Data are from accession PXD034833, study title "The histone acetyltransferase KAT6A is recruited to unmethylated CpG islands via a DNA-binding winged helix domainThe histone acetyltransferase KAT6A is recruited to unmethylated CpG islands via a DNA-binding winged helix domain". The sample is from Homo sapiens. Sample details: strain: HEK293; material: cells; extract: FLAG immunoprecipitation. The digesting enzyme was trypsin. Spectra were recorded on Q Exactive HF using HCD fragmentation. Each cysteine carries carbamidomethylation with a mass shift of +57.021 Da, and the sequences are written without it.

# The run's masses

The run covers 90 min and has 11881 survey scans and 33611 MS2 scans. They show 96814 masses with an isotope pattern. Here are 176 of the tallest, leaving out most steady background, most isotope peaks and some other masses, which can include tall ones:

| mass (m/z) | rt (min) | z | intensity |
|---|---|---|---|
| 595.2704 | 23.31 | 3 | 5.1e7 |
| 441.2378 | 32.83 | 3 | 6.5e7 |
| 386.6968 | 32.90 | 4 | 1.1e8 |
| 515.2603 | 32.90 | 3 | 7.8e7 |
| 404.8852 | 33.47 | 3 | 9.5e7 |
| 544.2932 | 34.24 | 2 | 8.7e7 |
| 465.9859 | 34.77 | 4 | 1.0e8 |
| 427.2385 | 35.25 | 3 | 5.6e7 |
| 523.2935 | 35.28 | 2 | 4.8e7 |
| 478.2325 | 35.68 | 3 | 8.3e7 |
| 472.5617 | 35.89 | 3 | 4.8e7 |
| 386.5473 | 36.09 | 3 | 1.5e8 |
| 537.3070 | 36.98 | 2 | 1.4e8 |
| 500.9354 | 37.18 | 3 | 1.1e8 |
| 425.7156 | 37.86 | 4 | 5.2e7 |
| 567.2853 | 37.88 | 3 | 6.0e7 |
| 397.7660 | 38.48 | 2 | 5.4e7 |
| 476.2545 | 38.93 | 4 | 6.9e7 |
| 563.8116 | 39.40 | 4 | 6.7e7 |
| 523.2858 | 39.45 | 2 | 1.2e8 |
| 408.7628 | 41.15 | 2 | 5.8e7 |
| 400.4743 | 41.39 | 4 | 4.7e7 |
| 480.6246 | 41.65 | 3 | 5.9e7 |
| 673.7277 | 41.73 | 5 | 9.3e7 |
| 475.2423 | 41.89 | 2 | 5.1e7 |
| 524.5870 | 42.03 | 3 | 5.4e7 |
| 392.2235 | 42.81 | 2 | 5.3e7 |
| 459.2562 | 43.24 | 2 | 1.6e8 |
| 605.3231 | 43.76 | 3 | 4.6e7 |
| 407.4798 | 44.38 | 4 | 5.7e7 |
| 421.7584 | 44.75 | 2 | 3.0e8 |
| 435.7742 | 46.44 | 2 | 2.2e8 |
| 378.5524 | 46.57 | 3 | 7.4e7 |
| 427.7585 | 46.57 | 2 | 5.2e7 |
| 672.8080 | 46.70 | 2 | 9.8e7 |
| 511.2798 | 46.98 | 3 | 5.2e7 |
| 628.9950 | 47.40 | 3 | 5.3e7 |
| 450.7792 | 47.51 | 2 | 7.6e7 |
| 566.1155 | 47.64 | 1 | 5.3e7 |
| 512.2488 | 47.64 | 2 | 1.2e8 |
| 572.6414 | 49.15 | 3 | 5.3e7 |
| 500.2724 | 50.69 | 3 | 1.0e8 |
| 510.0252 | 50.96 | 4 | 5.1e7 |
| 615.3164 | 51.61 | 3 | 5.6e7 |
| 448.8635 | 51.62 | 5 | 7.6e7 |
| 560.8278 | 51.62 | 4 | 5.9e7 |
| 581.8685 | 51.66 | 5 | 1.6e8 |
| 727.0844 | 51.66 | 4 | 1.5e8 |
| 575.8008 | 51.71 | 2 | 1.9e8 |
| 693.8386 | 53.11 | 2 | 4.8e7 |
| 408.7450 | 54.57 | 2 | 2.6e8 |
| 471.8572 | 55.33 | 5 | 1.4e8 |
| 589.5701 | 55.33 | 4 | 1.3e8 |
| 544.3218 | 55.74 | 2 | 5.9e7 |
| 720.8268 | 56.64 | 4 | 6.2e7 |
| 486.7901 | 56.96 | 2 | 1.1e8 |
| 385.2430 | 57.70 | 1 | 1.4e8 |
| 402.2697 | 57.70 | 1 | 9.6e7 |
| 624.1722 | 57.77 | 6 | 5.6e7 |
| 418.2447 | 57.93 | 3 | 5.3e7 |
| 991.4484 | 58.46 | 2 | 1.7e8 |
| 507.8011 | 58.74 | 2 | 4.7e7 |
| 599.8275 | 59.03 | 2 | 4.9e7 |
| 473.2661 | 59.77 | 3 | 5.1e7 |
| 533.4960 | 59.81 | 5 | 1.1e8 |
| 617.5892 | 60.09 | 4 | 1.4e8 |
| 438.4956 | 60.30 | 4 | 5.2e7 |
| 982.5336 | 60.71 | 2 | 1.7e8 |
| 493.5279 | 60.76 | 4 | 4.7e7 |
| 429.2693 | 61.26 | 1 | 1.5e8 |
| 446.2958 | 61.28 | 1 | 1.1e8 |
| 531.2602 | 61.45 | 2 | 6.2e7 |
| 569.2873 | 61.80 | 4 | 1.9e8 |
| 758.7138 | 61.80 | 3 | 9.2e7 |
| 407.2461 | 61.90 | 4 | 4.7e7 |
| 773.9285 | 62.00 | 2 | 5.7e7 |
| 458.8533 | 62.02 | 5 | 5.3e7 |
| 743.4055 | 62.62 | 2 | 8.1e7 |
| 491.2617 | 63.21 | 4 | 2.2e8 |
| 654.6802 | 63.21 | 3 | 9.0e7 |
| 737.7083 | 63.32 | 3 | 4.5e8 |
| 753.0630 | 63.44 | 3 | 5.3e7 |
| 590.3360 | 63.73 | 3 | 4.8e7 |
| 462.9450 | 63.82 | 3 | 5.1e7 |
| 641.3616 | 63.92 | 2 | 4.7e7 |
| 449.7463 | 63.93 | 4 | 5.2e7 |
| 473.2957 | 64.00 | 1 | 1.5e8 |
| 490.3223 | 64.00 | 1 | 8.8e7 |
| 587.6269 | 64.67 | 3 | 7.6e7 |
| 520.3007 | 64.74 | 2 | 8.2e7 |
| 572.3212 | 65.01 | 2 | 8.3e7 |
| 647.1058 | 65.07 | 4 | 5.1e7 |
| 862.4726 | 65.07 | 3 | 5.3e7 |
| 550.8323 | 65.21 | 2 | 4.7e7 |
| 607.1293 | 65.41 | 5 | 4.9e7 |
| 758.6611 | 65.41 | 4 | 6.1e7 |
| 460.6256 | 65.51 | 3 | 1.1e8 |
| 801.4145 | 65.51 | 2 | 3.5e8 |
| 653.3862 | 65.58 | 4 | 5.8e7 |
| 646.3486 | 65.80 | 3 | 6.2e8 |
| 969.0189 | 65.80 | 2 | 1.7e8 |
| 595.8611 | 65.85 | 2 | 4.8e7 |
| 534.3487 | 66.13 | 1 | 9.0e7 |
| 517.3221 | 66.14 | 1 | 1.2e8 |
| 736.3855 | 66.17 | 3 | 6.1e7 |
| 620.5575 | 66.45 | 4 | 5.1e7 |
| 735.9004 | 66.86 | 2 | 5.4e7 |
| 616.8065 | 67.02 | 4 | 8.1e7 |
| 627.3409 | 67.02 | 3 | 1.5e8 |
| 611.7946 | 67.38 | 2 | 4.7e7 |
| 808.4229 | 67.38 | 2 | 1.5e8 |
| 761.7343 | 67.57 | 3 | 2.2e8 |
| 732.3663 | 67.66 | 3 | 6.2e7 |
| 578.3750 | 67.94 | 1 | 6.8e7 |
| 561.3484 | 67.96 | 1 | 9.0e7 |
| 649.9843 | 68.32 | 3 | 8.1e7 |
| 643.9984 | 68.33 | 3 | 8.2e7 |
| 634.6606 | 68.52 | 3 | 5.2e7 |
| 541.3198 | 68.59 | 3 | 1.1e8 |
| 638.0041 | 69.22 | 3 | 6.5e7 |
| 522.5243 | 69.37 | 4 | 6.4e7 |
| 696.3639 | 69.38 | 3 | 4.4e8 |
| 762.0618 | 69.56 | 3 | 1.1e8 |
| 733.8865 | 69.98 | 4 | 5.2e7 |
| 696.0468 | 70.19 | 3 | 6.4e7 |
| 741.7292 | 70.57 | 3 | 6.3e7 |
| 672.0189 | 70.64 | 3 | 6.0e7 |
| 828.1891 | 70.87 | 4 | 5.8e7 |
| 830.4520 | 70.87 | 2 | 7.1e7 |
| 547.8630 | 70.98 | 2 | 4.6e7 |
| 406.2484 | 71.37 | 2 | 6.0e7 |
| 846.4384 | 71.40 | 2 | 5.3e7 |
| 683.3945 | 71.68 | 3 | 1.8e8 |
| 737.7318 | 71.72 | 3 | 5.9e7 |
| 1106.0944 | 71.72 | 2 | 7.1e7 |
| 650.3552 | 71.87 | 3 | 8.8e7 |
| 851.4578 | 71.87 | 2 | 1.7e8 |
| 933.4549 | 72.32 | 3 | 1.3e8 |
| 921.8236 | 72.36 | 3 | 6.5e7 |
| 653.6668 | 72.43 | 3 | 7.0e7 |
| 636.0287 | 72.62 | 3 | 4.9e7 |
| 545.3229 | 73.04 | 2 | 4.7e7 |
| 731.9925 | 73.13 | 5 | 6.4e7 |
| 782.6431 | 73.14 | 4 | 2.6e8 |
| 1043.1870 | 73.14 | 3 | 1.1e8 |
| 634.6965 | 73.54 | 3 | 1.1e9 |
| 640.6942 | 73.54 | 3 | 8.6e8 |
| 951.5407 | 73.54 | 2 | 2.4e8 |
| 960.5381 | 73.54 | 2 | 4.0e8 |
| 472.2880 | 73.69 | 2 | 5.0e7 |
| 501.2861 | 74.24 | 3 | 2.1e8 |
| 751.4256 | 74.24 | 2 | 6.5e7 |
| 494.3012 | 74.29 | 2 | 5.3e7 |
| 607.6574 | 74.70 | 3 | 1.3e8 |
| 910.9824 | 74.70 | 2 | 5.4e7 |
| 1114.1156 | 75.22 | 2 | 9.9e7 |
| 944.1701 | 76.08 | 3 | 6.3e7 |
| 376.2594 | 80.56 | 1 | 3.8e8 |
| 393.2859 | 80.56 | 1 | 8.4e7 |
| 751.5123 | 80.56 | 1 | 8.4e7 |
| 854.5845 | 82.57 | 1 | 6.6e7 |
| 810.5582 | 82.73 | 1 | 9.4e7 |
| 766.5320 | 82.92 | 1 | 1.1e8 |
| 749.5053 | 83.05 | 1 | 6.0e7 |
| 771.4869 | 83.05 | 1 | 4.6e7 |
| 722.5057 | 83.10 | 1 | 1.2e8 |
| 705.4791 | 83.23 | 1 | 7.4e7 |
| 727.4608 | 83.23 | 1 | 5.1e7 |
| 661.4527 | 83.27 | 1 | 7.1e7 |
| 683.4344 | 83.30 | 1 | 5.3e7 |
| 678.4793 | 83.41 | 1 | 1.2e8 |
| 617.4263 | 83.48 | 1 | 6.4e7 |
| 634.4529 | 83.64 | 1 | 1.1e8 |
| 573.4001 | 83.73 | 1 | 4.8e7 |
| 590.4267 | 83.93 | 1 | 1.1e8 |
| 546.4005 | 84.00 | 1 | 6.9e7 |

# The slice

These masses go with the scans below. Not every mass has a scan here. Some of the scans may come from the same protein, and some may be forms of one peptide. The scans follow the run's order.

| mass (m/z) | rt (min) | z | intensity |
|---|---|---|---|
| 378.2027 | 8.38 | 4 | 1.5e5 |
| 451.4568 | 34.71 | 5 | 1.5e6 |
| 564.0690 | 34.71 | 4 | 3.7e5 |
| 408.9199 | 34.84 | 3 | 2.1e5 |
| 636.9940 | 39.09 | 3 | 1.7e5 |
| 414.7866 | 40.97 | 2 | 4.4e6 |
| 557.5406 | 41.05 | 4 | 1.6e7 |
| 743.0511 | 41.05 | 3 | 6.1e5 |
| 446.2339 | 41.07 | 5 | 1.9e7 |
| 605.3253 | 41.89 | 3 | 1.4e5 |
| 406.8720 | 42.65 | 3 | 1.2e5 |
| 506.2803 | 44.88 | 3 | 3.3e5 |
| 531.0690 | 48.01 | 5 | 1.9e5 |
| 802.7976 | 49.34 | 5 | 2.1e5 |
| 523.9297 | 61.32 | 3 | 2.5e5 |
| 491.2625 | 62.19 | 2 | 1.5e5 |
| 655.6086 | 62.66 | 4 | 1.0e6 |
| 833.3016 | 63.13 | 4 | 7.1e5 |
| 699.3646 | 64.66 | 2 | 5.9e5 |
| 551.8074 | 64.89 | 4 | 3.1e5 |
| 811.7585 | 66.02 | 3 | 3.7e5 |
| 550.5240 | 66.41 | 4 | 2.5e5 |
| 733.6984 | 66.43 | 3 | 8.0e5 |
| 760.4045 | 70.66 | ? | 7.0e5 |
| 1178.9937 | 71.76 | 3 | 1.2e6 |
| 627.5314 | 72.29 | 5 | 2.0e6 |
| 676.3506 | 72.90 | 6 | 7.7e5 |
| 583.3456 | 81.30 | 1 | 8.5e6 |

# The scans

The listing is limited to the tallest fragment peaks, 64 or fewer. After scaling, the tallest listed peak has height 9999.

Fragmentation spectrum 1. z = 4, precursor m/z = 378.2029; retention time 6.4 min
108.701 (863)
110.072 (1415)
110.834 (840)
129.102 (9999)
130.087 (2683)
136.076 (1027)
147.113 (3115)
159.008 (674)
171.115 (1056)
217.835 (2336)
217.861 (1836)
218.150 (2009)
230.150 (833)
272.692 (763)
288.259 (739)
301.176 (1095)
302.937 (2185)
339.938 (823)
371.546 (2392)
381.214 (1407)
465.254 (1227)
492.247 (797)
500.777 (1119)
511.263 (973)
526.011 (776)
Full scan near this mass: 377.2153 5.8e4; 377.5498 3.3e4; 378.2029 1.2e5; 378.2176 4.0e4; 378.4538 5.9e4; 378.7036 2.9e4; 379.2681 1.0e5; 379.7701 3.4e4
Peptide call: TKKNKEEAAEYAK
Posterior probability: 99%
Alternative assignments: none
From: Small ribosomal subunit protein eS6 (RPS6, P62753)
Fragment ions: 129.102 y1-H2O, 147.113 y1, 130.087 y1-NH3, 218.150 y2, 381.214 y3, 465.254 b8++, 500.777 b9++, 171.115 b3-NH3++, 136.076 imm. Y, 230.150 b2, 492.247 y4-H2O

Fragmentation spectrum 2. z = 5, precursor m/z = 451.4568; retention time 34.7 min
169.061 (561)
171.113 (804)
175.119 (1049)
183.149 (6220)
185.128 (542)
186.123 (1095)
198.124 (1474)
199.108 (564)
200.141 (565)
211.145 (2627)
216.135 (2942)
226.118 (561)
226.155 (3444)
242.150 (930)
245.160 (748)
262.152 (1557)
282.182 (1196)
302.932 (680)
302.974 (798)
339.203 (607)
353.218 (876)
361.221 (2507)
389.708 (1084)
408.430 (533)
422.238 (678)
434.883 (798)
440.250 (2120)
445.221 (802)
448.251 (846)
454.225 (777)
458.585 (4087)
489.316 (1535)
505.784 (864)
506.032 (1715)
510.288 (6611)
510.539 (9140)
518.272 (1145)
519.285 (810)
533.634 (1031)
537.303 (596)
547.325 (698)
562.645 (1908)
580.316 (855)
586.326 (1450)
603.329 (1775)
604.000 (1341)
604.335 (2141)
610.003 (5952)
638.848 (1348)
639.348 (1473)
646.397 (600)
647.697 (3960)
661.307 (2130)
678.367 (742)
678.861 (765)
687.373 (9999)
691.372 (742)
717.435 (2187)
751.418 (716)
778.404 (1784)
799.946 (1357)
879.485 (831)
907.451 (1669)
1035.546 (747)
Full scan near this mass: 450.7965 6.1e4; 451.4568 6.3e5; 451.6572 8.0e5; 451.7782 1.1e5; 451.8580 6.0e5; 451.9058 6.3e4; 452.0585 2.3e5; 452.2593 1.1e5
Peptide call: SKPLAASPKPAGLKESSDKVSR
Posterior probability: 99%
Alternative assignments: none
From: Microtubule-associated protein 1B (MAP1B, P46821)
Fragment ions: 687.373 y13++, 183.149 internal PL-CO, 610.003 y18+++, 458.585 y13+++, 647.697 y19+++, 226.155 internal KP, 216.135 b2, 211.145 internal PL, 361.221 y3, 604.335 y5, 440.250 internal PLAAS, 562.645 y16+++, 778.404 y7, 603.329 y11++, 907.451 y8, 262.152 y2, 489.316 y4, 198.124 b2-H2O, 639.348 y12++ 13C, 586.326 y17+++, 799.946 y15++, 638.848 y12++, 282.182 internal PLA, 518.272 y9++, 389.708 y7++, 175.119 y1, 533.634 y15+++, 242.150 internal AGL, 353.218 internal PLAA, 171.113 internal GL, 445.221 y8-H2O++, 454.225 y8++, 678.861 y13-NH3++, 245.160 y4++, 1035.546 y9, 678.367 y13-H2O++, 691.372 y6, 751.418 y14++, 339.203 internal PAGL, 537.303 internal PLAASP, 199.108 b2-NH3, 226.118 internal PAG, 185.128 internal LA, 408.430 y20^5

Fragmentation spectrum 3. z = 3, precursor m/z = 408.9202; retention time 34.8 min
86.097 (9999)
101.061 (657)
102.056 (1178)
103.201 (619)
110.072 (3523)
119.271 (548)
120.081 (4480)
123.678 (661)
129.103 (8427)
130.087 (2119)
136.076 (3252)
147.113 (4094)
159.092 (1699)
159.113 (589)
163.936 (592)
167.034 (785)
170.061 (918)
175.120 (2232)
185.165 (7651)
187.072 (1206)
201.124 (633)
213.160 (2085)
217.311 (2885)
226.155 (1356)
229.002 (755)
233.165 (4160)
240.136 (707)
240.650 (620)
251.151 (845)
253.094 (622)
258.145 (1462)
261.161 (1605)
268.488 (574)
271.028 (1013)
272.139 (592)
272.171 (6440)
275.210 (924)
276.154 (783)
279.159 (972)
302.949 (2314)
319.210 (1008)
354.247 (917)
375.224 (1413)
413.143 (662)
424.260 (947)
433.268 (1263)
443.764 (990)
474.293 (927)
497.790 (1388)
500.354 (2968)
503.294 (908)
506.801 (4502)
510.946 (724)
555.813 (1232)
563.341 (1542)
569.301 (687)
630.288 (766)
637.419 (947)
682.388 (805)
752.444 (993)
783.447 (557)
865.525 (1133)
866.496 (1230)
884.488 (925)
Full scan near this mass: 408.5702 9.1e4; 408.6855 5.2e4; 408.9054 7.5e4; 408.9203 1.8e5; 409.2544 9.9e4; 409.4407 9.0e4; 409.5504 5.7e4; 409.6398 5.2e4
Peptide call: VLFLDHPKKK
Posterior probability: 99%
Alternative assignments: none
From: RNA exonuclease 4 (REXO4, Q9GZR2)
Fragment ions: 86.097 imm. L/I, 129.103 y1-H2O, 185.165 a2, 506.801 y8++, 120.081 imm. F, 233.165 internal LF-CO, 147.113 y1, 110.072 imm. H, 500.354 y4, 130.087 y1-NH3, 213.160 b2, 261.161 internal LF, 563.341 y9++, 497.790 y8-H2O++, 226.155 internal PK, 433.268 y7++, 865.525 y7, 319.210 y5++, 752.444 y6, 424.260 y7-H2O++, 637.419 y5, 275.210 y2, 354.247 internal PKK, 253.094 internal DH

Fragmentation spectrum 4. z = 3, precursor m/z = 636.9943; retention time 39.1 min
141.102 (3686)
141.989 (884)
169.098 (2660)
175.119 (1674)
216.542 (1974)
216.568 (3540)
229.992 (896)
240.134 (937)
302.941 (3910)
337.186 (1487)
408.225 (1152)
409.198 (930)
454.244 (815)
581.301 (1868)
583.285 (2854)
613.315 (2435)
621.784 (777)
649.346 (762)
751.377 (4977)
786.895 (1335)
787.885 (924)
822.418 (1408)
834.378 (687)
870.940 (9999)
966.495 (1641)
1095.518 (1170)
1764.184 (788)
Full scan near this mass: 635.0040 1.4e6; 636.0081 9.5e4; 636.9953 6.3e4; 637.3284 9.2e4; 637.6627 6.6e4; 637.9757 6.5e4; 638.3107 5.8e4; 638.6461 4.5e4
Peptide call: APPAAPAAEEPGNPGGPPRR
Posterior probability: 90%
Alternative assignments: none
From: Isoform 2 of NHS-like protein 3 (NHSL3, Q9P206-2)
Fragment ions: 870.940 y18++, 751.377 y15++, 141.102 a2, 169.098 b2, 613.315 y19+++, 175.119 y1, 337.186 b4, 822.418 y17++, 786.895 y16++, 408.225 b5, 240.134 internal PAA, 454.244 y9++

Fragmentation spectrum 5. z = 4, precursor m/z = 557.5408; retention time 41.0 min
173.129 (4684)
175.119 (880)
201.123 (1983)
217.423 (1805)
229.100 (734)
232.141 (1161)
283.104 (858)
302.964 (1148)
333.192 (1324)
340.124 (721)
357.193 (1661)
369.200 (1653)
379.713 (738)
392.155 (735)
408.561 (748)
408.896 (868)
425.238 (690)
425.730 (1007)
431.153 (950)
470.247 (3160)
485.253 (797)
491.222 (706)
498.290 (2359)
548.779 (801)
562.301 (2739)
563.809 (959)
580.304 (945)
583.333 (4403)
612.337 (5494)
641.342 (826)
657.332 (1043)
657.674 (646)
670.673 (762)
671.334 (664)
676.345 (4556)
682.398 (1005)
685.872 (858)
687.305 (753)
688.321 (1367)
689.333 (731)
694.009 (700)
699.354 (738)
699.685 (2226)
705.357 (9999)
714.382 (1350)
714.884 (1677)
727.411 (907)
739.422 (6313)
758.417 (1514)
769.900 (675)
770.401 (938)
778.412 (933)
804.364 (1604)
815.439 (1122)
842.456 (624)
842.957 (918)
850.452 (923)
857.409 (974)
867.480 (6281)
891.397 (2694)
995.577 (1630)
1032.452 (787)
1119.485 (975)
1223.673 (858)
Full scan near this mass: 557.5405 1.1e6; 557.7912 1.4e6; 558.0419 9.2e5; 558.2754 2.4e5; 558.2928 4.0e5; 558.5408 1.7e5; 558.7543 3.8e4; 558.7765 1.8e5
Peptide call: ISGGNDKQGFPMKQGVLTHGR
Posterior probability: 99%
Alternative assignments: none
From: Small ribosomal subunit protein eS6 (RPS6, P62753)
Fragment ions: 705.357 y20+++, 739.422 y7, 867.480 y8, 612.337 y11++, 173.129 a2, 676.345 y19+++, 583.333 y5, 470.247 y4, 498.290 y9++, 201.123 b2, 714.884 y13++ 13C, 357.193 internal PMK, 369.200 y3, 995.577 y9, 714.382 y13++, 333.192 y6-NH3++, 232.141 y2, 657.332 y18+++, 425.730 y8-NH3++, 682.398 y6, 857.409 b9, 563.809 y10++, 770.401 y14-NH3++ 13C, 778.412 y14++, 850.452 y8-NH3, 842.957 y15++ 13C, 175.119 y1, 408.896 y11+++ 13C, 685.872 y12++, 1223.673 y11, 641.342 internal PMKQGV, 485.253 internal PMKQ, 408.561 y11+++, 229.100 internal PM, 425.238 y8-H2O++, 769.900 y14-NH3++, 842.456 y15++

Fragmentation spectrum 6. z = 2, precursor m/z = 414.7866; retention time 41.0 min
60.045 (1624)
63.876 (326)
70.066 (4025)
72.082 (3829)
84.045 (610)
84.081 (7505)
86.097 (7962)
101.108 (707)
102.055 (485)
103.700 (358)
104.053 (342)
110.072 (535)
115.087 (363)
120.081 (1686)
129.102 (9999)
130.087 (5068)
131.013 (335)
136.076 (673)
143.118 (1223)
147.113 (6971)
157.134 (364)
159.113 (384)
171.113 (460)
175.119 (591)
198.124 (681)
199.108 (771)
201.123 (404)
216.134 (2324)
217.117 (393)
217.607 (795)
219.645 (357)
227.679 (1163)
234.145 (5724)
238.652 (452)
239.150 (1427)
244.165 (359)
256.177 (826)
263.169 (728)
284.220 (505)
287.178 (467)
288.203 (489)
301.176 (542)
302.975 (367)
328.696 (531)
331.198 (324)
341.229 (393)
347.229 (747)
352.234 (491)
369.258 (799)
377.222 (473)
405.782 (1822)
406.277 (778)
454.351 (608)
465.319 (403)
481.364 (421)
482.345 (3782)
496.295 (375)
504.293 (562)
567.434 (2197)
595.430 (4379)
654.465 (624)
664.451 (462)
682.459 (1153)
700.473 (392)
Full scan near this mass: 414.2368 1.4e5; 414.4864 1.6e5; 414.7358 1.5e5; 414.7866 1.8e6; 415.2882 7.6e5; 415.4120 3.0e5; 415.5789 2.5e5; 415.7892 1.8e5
Peptide call: VRLLLSK
Posterior probability: 98%
Alternative assignments: none
From: Small ribosomal subunit protein eS6 (RPS6, P62753)
Fragment ions: 129.102 y1-H2O, 86.097 imm. L/I, 84.081 imm. K-NH3, 147.113 y1, 234.145 y2, 130.087 y1-NH3, 595.430 b5, 72.082 imm. V, 482.345 b4, 216.134 y2-H2O, 567.434 a5, 405.782 parent-H2O++, 60.045 imm. S, 239.150 b2-NH3, 682.459 b6, 256.177 b2, 369.258 b3, 406.277 parent-NH3++, 347.229 y3, 101.108 imm. K, 654.465 a6, 454.351 a4, 352.234 b3-NH3, 664.451 b6-H2O, 201.123 internal LS, 465.319 b4-NH3, 217.117 y2-NH3

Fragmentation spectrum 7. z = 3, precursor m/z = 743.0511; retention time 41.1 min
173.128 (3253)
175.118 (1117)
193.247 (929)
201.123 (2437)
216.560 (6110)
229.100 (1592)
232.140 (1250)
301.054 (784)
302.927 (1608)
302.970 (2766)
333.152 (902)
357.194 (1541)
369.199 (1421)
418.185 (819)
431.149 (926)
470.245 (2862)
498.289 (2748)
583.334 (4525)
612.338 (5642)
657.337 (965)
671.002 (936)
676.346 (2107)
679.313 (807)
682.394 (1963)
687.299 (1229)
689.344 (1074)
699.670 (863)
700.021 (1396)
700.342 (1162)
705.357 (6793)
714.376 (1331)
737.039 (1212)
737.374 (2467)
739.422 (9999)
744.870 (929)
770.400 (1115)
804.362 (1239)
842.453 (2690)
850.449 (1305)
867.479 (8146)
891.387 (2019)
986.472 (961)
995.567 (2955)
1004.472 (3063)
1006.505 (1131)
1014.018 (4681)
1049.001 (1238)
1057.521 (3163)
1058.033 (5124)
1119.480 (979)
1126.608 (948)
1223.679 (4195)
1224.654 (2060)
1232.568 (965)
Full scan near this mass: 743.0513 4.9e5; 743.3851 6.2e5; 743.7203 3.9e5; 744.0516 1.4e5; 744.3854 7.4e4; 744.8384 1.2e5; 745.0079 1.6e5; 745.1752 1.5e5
Same neutral mass as scan 5, in a different charge state and at about the same time. Recurring here: scan 5's y9++, y11, y11++, y13++, y15++, y18+++, y19+++ and y20+++.
Peptide call: ISGGNDKQGFPMKQGVLTHGR
Posterior probability: 99%
Alternative assignments: none
From: Small ribosomal subunit protein eS6 (RPS6, P62753)
Fragment ions: 739.422 y7, 867.479 y8, 705.357 y20+++, 612.338 y11++, 1014.018 y19++, 583.334 y5, 1223.679 y11, 173.128 a2, 1057.521 y20++, 1004.472 b10, 995.567 y9, 470.245 y4, 498.289 y9++, 842.453 y15++, 737.374 parent-NH3+++, 201.123 b2, 676.346 y19+++, 682.394 y6, 229.100 internal PM, 357.194 internal PMK, 369.199 y3, 714.376 y13++, 850.449 y8-NH3, 232.140 y2, 1049.001 y20-NH3++, 737.039 parent-H2O+++, 175.118 y1, 657.337 y18+++, 1232.568 b12, 986.472 b10-H2O, 1126.608 y10, 744.870 b14++, 333.152 internal QGF

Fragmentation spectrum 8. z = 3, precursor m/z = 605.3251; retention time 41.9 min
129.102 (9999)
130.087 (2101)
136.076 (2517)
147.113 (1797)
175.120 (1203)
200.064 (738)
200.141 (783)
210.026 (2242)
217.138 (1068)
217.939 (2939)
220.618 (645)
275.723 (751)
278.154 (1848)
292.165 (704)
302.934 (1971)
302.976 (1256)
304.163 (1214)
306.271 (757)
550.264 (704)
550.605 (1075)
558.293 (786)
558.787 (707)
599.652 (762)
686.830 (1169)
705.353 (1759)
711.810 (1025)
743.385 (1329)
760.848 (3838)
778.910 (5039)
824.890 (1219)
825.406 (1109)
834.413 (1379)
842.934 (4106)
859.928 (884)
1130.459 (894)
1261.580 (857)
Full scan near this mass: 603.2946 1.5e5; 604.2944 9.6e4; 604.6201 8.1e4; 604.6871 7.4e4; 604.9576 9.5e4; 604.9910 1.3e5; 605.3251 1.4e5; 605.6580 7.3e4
Peptide call: KQAIQELRANVEEER isolated at M+1
Posterior probability: 90%
Alternative assignments: none
From: Large ribosomal subunit protein mL38 (MRPL38, Q96DV4)
Fragment ions: 778.910 y13++, 842.934 y14++, 834.413 y14-NH3++, 743.385 y12++, 304.163 y2, 175.120 y1, 558.293 y9++

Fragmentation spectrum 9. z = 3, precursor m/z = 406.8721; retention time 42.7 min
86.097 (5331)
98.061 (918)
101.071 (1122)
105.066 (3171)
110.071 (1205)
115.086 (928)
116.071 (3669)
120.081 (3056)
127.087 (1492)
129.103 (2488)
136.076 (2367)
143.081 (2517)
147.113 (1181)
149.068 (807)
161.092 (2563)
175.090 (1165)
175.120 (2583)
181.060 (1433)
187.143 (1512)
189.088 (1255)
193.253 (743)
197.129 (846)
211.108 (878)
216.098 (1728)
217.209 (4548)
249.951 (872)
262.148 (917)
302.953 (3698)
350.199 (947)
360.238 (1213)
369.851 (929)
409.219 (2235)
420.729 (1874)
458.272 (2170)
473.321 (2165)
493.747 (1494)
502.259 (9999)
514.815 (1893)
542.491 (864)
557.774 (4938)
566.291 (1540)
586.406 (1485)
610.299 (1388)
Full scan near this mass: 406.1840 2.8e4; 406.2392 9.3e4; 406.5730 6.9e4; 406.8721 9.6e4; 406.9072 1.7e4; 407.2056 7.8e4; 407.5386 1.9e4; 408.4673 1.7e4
Peptide call: SQYRQFFSR
Posterior probability: 99%
Alternative assignments: none
From: RNA-binding protein 27 (RBM27, Q9P2N5)
Fragment ions: 502.259 y7++, 557.774 y8-NH3++, 120.081 imm. F, 175.120 y1, 136.076 imm. Y, 409.219 y3, 420.729 y6++, 216.098 b2, 566.291 y8++, 493.747 y7-NH3++, 101.071 imm. Q, 262.148 y2

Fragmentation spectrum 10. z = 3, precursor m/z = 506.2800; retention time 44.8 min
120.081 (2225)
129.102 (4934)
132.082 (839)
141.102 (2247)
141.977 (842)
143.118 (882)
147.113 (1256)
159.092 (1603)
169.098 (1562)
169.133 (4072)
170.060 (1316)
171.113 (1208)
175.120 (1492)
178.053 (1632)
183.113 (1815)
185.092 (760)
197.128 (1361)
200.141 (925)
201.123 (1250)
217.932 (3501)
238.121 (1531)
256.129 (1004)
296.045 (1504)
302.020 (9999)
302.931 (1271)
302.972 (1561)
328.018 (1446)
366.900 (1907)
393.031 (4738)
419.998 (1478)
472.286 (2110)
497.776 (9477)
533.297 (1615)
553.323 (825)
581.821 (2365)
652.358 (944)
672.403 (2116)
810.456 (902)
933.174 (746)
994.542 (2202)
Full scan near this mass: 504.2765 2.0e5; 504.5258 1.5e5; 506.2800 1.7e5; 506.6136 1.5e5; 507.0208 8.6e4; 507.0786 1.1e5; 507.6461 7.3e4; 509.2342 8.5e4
Peptide call: ASPVPAPSSGLHAAVR
Posterior probability: 90%
Alternative assignments: none
From: Isoform 2 of NHS-like protein 3 (NHSL3, Q9P206-2) (or a close relative)
Fragment ions: 497.776 y10++, 581.821 y12++, 994.542 y10, 533.297 y11++, 238.121 b3-H2O, 175.120 y1, 256.129 b3, 810.456 y8, 553.323 y5

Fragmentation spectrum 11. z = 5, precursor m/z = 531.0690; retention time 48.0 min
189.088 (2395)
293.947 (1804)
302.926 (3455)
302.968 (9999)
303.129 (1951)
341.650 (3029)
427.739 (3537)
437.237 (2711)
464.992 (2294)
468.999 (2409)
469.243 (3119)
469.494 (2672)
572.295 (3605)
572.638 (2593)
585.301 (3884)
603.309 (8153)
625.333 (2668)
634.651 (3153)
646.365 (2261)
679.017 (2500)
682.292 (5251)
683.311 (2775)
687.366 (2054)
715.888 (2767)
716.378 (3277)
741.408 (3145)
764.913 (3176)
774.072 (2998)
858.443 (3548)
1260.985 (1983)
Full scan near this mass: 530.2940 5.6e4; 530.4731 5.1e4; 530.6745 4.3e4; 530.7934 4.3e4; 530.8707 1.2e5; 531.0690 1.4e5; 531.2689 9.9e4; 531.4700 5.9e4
Peptide call: GTHDRDPSEKPPRLQWFEQQAK isolated at M+1
Posterior probability: 55%
Alternative assignments: GTHDRDPSEKPPRLQ(+0.98)WFEQQAK - 5%; other - 40%
A deamidated peptide is hard to tell from a heavier isotope of the unmodified one.
From: Cytoplasmic 60S subunit biogenesis factor ZNF622 (ZNF622, Q969S3), if the peptide is right
Fragment ions for the leading candidate: 603.309 y5, 682.292 b6, 585.301 y5-H2O, 572.295 b15+++, 341.650 b6++, 715.888 y11++

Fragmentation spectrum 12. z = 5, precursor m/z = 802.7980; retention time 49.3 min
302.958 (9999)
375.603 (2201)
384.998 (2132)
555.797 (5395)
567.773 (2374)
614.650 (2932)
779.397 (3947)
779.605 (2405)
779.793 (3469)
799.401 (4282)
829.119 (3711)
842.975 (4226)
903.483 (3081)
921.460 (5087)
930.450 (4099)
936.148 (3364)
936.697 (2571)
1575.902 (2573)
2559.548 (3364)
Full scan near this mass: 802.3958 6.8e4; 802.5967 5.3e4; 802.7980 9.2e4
Peptide call: unassigned

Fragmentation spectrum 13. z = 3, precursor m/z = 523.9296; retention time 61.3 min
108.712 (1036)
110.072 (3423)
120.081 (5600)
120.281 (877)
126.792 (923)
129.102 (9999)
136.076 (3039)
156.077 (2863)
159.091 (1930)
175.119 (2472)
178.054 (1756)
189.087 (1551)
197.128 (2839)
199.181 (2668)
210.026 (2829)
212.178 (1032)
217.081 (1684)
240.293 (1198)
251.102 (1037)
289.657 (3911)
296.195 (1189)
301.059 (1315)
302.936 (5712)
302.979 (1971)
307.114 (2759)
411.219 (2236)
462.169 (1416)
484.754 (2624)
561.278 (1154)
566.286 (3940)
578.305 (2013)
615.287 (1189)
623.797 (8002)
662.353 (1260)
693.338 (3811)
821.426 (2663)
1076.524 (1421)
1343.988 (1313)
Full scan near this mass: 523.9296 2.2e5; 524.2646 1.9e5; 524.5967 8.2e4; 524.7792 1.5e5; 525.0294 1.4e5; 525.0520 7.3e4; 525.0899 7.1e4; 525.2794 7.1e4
Peptide call: (-17.03)-QLVDYFKDSGMKR
Posterior probability: 99%
Alternative assignments: none
From: FERM, ARHGEF and pleckstrin domain-containing protein 2 (FARP2, O94887)
Fragment ions: 623.797 y10++, 120.081 imm. F, 566.286 y9++, 289.657 y5++, 693.338 y6, 136.076 imm. Y, 197.128 a2, 821.426 y7, 484.754 y8++, 175.119 y1, 411.219 y7++, 578.305 y5, 615.287 y10-NH3++, 296.195 a3, 561.278 y5-NH3

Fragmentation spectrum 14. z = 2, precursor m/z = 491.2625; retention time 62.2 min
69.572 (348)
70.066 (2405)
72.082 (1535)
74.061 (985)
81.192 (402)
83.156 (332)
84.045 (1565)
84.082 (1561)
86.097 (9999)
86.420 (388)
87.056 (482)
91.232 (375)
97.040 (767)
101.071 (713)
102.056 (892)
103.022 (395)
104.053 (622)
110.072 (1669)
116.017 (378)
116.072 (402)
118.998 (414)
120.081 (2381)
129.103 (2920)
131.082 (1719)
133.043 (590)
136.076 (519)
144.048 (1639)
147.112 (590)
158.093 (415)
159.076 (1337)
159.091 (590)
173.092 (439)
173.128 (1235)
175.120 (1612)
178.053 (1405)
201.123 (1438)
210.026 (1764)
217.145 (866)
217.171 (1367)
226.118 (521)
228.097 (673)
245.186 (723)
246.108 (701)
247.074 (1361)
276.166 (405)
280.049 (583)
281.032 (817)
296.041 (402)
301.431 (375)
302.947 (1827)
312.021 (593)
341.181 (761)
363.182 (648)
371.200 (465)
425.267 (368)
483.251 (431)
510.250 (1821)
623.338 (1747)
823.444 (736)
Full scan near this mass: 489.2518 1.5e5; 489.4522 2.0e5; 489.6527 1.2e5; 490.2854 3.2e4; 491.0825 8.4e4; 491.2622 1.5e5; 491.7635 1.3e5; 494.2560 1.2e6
Peptide call: SASLLFGMR
Posterior probability: 99%
Alternative assignments: none
From: Amyloid beta precursor protein binding family B member 1 (APBB1, O00213)
Fragment ions: 86.097 imm. L/I, 120.081 imm. F, 510.250 y4, 623.338 y5, 131.082 a2, 175.120 y1, 159.076 b2, 341.181 b4-H2O, 823.444 y7, 246.108 b3, 228.097 b3-H2O, 363.182 y3, 104.053 imm. M, 158.093 y1-NH3

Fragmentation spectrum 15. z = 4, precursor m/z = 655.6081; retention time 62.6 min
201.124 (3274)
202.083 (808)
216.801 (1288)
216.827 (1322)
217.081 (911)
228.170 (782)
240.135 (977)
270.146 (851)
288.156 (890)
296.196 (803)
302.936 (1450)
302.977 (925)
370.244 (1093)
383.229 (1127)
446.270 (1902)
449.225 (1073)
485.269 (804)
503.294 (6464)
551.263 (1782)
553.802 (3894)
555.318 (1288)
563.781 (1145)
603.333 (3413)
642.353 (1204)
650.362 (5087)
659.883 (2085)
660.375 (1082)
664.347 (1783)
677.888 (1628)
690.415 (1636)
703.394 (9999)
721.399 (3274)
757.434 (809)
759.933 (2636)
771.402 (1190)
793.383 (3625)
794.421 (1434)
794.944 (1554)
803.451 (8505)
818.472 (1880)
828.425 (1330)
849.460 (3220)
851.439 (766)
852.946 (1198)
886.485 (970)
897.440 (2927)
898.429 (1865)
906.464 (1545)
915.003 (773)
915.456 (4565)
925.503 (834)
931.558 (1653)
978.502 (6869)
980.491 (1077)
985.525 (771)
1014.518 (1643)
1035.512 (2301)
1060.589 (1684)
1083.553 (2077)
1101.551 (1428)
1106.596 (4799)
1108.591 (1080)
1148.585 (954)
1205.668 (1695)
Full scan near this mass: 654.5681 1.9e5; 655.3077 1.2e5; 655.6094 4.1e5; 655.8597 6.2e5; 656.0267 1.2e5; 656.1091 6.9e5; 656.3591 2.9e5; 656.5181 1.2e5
Peptide call: KQLGQSEGSVSLSLVKEQAFGGLTR
Posterior probability: 99%
Alternative assignments: none
From: RNA exonuclease 4 (REXO4, Q9GZR2)
Fragment ions: 703.394 y13++, 803.451 y15++, 978.502 y9, 503.294 y5, 650.362 y6, 1106.596 y10, 915.456 b9, 553.802 y10++, 603.333 y11++, 201.124 internal SL, 721.399 y7, 849.460 y8, 897.440 b9-H2O, 759.933 y14++, 659.883 y12++, 1083.553 b11-H2O, 446.270 y4, 898.429 b9-NH3, 1205.668 y11, 1014.518 b10, 794.944 y15-NH3++, 1101.551 b11, 828.425 b8, 555.318 b5, 642.353 b6, 771.402 b7, 370.244 b3, 449.225 b9-H2O++, 240.135 b2-NH3, 217.081 internal SE, 288.156 internal SLS, 270.146 internal SLS-H2O, 485.269 internal VKEQ, 228.170 internal VK, 985.525 b19++
Likely co-fragmented peptide: HGVQELEIELQSQLSKK, charge 3, m/z 656.03; its peaks: 690.415 y6, 793.383 b7, 818.472 y7, 906.464 b8, 931.558 y8, 1035.512 b9

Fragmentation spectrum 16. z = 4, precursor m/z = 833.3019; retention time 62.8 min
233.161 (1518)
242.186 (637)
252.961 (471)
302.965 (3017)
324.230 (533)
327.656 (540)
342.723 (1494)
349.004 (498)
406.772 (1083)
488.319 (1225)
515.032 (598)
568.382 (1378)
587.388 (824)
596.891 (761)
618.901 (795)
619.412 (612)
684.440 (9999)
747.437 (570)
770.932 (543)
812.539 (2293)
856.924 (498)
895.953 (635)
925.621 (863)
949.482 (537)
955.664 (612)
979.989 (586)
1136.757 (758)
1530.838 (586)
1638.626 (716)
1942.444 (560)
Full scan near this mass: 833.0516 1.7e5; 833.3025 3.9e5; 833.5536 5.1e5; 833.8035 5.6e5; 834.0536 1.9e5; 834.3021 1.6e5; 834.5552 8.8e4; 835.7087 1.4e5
Peptide call: no confident match

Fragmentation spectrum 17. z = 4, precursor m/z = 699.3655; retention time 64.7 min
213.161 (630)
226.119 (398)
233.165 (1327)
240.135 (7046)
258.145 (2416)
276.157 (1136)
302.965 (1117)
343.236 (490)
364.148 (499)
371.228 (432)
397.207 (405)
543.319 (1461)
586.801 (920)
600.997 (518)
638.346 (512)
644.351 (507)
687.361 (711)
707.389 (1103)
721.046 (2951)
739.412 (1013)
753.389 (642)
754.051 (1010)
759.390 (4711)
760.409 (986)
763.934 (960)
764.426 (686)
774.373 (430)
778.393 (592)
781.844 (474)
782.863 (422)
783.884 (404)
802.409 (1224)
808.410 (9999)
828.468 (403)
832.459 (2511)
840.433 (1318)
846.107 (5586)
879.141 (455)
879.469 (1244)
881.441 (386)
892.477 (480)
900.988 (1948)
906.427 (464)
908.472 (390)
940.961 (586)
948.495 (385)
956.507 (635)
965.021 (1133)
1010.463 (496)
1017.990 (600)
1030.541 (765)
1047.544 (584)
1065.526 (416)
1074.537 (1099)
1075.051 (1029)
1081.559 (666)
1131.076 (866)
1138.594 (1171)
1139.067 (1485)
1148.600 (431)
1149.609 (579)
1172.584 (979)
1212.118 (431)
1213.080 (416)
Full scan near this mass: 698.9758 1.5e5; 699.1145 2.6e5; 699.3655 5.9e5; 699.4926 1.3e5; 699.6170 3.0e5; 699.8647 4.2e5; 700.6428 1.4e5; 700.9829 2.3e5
Peptide call: ASVLFDTMQHHLALNRDLSTPGLEK isolated at M+1
Posterior probability: 99%
Alternative assignments: none
From: Microtubule-associated protein 1B (MAP1B, P46821)
Fragment ions: 808.410 y21+++, 240.135 b3-H2O, 846.107 y22+++, 759.390 y20+++, 721.046 y19+++, 832.459 y15++, 258.145 b3, 900.988 y16++, 543.319 y5, 879.469 y23+++ 13C, 802.409 b22+++, 1138.594 y20++, 276.157 y2, 965.021 y17++, 707.389 y13++, 763.934 y14++, 1030.541 y18++, 687.361 y18+++, 956.507 y17-NH3++, 213.161 internal VL, 600.997 y16+++, 364.148 internal FDT, 343.236 a4, 892.477 y16-NH3++, 879.141 y23+++, 371.228 b4, 1212.118 y21++, 397.207 internal PGLE

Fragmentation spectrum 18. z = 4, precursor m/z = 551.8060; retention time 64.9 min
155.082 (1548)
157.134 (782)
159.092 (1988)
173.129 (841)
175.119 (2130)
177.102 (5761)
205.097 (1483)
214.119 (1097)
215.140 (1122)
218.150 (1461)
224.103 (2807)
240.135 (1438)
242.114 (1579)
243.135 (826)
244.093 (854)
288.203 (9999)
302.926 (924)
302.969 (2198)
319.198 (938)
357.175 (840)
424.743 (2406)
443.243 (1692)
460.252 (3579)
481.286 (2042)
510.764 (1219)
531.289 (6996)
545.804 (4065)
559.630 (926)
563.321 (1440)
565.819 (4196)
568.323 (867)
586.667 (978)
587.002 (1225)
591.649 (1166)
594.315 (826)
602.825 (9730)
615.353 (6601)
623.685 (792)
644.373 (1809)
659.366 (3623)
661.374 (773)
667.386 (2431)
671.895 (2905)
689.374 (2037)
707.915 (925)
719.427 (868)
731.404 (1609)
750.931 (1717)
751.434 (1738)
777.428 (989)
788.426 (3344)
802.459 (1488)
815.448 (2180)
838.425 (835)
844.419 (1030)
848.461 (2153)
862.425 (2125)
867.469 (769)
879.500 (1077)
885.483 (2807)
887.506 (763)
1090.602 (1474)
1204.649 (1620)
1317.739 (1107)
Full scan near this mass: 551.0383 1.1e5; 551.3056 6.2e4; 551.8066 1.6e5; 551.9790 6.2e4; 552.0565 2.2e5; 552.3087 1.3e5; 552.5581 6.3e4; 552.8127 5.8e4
Peptide call: GFLEKESAIVSRPLNPFTAK
Posterior probability: 99%
Alternative assignments: none
From: Nitric oxide synthase-interacting protein (NOSIP, Q9Y314)
Fragment ions: 615.353 y11++, 177.102 a2, 565.819 y10++, 659.366 b12++, 671.895 y12++, 667.386 y18+++, 815.448 y15++, 862.425 b8, 481.286 internal RPLN, 751.434 y14++ 13C, 750.931 y14++, 205.097 b2, 218.150 y2, 563.321 y5, 587.002 y16+++ 13C, 1317.739 b12, 879.500 y16++, 844.419 b8-H2O, 586.667 y16+++, 319.198 y3, 887.506 y8

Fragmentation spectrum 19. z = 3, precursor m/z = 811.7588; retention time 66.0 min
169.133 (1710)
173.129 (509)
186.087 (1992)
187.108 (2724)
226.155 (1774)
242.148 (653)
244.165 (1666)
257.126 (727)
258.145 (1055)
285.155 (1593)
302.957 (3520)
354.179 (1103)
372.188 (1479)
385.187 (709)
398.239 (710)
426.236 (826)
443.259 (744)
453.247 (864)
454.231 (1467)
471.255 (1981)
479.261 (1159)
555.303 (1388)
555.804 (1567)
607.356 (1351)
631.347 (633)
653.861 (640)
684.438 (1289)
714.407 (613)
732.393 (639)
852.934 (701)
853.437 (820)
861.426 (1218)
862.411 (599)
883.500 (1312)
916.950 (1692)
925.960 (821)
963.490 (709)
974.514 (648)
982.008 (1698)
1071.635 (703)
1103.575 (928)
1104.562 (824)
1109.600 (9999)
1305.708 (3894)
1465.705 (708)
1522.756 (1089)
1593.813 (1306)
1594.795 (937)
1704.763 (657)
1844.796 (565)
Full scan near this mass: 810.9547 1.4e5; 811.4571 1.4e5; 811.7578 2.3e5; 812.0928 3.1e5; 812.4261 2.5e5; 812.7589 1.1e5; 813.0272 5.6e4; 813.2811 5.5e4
Peptide call: SVANVIQQAGCPVPEYIKGFQK
Posterior probability: 99%
Alternative assignments: none
From: Probable ATP-dependent RNA helicase DDX52 (DDX52, Q9Y2R4)
Fragment ions: 1109.600 y9, 1305.708 y11, 187.108 b2, 186.087 internal AN, 471.255 b5, 982.008 y17++, 916.950 y16-NH3++, 285.155 internal VAN, 555.804 y9++ 13C, 372.188 b4, 454.231 b5-NH3, 555.303 y9++, 607.356 y5, 883.500 y7, 1593.813 y14, 479.261 y4, 354.179 b4-H2O, 258.145 b3, 453.247 b5-H2O, 443.259 a5, 257.126 internal QQ, 398.239 internal ANVI, 242.148 internal IQ, 631.347 internal PEYIK

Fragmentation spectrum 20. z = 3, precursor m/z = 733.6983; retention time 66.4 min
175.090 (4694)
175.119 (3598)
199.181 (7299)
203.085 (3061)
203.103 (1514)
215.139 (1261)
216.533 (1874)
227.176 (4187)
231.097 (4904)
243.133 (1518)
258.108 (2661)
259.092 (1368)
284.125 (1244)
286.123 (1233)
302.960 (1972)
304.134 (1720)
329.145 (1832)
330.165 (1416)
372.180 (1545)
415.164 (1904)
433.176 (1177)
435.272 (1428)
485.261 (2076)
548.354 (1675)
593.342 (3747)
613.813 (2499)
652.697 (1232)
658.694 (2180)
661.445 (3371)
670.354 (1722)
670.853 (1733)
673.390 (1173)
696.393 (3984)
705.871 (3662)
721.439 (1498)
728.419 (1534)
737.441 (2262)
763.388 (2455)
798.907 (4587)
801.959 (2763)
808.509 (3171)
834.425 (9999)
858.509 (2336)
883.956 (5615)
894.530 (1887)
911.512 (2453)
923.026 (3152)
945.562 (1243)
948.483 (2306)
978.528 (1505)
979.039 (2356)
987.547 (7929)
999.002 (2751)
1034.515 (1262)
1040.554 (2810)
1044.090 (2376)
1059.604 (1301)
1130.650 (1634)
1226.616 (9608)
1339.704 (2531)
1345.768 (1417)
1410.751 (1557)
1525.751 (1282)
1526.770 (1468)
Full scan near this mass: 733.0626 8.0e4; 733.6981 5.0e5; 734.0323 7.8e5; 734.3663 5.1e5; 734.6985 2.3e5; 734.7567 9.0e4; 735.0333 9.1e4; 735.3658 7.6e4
Peptide call: MATEVAADALGEEW(+3.99)KGYVVR
Posterior probability: 90%
Alternative assignments: none
From: Small ribosomal subunit protein eS6 (RPS6, P62753)
Fragment ions: 834.425 y15++, 1226.616 y10, 883.956 y16++, 231.097 internal TE, 175.090 a2, 798.907 y14++, 593.342 y5, 705.871 y12++, 175.119 y1, 203.085 b2, 1040.554 y8, 999.002 y18++, 258.108 internal AAD, 1339.704 y11, 613.813 y10++, 763.388 y13++, 911.512 y7, 948.483 y17++, 415.164 b4-H2O, 329.145 internal AADA, 670.853 y11++ 13C, 670.354 y11++, 304.134 b3, 1410.751 y12, 203.103 internal TE-CO, 721.439 y6, 330.165 internal TEV, 259.092 internal EE, 1525.751 y13, 1034.515 y19++, 286.123 b3-H2O, 433.176 b4

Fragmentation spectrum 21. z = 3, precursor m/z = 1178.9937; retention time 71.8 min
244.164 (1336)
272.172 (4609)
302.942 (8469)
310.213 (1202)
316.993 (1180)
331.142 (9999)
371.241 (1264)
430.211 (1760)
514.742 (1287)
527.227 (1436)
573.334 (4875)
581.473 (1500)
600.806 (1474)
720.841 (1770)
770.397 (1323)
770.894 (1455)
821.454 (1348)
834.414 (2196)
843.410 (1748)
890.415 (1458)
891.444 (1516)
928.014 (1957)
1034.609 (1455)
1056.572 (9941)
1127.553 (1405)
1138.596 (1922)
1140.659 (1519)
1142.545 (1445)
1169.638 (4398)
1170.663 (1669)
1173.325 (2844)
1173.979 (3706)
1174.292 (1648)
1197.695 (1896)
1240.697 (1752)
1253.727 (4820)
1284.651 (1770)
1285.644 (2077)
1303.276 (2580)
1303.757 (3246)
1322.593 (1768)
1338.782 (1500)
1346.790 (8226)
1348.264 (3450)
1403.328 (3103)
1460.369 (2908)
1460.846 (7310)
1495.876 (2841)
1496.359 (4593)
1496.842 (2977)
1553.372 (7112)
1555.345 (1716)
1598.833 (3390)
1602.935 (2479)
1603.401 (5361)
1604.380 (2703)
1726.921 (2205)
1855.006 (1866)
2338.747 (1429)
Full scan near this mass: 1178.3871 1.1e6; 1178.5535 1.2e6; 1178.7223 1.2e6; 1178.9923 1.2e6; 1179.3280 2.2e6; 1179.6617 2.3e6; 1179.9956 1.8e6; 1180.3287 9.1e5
Peptide call: GCIVDANLSVLNLVIVKKGEKDIPGLTDTTVPR
Posterior probability: 99%
Alternative assignments: none
From: Small ribosomal subunit protein eS6 (RPS6, P62753)
Fragment ions: 331.142 b3, 1056.572 y10, 1346.790 y25++, 1553.372 y29++, 573.334 y5, 1253.727 y23++, 272.172 y2, 1169.638 y11, 1598.833 y15, 1403.328 y26++, 1460.369 y27++, 1173.325 parent-NH3+++, 1495.876 y28++, 1303.276 y24++, 1602.935 y30++, 1726.921 y16, 928.014 y17++, 1855.006 y17, 430.211 b4, 843.410 b8, 527.227 b5-H2O, 371.241 y3

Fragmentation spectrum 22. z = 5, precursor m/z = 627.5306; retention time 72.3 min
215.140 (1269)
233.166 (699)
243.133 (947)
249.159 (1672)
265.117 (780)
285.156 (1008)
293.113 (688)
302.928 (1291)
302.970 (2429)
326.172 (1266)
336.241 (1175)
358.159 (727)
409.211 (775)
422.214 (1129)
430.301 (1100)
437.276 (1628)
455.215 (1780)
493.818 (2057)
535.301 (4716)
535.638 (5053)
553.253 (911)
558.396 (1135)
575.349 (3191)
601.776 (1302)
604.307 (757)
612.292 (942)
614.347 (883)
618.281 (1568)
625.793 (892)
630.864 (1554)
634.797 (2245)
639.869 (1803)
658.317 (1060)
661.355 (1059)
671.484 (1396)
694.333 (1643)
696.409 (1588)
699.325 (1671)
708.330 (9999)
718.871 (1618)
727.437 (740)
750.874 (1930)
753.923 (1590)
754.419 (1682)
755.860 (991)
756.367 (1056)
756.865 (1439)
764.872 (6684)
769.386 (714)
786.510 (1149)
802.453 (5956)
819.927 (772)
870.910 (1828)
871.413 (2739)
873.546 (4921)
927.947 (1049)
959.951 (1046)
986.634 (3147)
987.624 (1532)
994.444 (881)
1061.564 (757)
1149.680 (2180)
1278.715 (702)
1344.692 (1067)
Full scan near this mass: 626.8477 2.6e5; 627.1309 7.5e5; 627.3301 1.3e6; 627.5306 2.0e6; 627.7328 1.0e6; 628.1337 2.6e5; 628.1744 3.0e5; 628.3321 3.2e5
Peptide call: NVAHMTKDHSFFIPDIEYLSDIKGLIK isolated at M+2
Posterior probability: 99%
Alternative assignments: none
From: Cytoplasmic 60S subunit biogenesis factor ZNF622 (ZNF622, Q969S3)
Fragment ions: 708.330 b12++, 764.872 b13++, 802.453 y14++, 535.638 y14+++ 13C, 873.546 y8, 535.301 y14+++, 575.349 y10++, 986.634 y9, 871.413 b15++ 13C, 634.797 b11++, 1149.680 y10, 493.818 y9++, 870.910 b15++, 639.869 y11++, 455.215 internal PDIE, 754.419 y13++ 13C, 699.325 b12-H2O++, 437.276 y8++, 753.923 y13++, 696.409 y12++, 618.281 internal PDIEY, 630.864 y11-H2O++, 756.865 b13-NH3++ 13C, 671.484 y6, 215.140 internal IE-CO, 326.172 internal IPD, 336.241 y6++, 786.510 y7, 558.396 y5, 422.214 b4, 430.301 y4, 756.367 b13-NH3++, 285.156 b3, 755.860 b13-H2O++, 243.133 internal IE, 553.253 b5, 625.793 b11-H2O++, 265.117 internal EY-CO, 358.159 internal DIE, 1278.715 y11, 293.113 internal EY

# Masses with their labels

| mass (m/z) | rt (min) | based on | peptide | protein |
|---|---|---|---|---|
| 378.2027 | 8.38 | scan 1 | TKKNKEEAAEYAK | RPS6 |
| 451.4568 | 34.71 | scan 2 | SKPLAASPKPAGLKESSDKVSR | MAP1B |
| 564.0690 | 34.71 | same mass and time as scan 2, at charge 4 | SKPLAASPKPAGLKESSDKVSR | MAP1B |
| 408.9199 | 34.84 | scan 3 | VLFLDHPKKK | REXO4 |
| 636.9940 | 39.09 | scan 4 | APPAAPAAEEPGNPGGPPRR | NHSL3 |
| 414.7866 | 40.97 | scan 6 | VRLLLSK | RPS6 |
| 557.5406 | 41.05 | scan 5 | ISGGNDKQGFPMKQGVLTHGR | RPS6 |
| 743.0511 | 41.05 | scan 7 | ISGGNDKQGFPMKQGVLTHGR | RPS6 |
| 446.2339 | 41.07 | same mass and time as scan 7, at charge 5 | ISGGNDKQGFPMKQGVLTHGR | RPS6 |
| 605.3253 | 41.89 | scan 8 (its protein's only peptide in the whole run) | KQAIQELRANVEEER isolated at M+1 | MRPL38 (rests on one peptide) |
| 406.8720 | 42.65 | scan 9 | SQYRQFFSR | RBM27 |
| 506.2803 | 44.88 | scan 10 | ASPVPAPSSGLHAAVR | NHSL3 (or a close relative) |
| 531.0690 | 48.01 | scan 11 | GTHDRDPSEKPPRLQWFEQQAK isolated at M+1 (uncertain) | ZNF622, if the peptide is right |
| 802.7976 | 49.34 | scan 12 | unknown | - |
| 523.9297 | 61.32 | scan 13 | (-17.03)-QLVDYFKDSGMKR | FARP2 |
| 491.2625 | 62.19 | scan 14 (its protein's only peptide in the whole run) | SASLLFGMR | APBB1 (rests on one peptide) |
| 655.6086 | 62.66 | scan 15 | KQLGQSEGSVSLSLVKEQAFGGLTR | REXO4 |
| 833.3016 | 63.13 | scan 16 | unknown | - |
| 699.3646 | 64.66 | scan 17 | ASVLFDTMQHHLALNRDLSTPGLEK isolated at M+1 | MAP1B |
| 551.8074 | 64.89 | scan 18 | GFLEKESAIVSRPLNPFTAK | NOSIP |
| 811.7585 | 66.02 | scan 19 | SVANVIQQAGCPVPEYIKGFQK | DDX52 |
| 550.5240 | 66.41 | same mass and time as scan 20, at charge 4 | MATEVAADALGEEW(+3.99)KGYVVR | RPS6 |
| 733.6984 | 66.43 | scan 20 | MATEVAADALGEEW(+3.99)KGYVVR | RPS6 |
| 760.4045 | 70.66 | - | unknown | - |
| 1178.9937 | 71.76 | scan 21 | GCIVDANLSVLNLVIVKKGEKDIPGLTDTTVPR | RPS6 |
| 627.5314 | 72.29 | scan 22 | NVAHMTKDHSFFIPDIEYLSDIKGLIK isolated at M+2 | ZNF622 |
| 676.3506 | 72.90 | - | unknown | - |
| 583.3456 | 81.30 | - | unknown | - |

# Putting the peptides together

- Scans 1, 5, 6, 7, 20 and 21: 5 peptides of Small ribosomal subunit protein eS6 (RPS6, P62753). These scans cover residues 32-79, 99-131 and 199-211 of its 249 residues.
- Scans 2 and 17: 2 peptides of Microtubule-associated protein 1B (MAP1B, P46821). These scans cover residues 1834-1858 and 2265-2286 of its 2468 residues.
- Scans 3 and 15: 2 peptides of RNA exonuclease 4 (REXO4, Q9GZR2). These scans cover residues 218-242 and 334-343 of its 422 residues.
- Scans 4 and 10: 2 peptides of Isoform 2 of NHS-like protein 3 (NHSL3, Q9P206-2). These scans cover residues 5-24 and 920-935 of its 1094 residues. 1 of the peptides could also come from a close relative.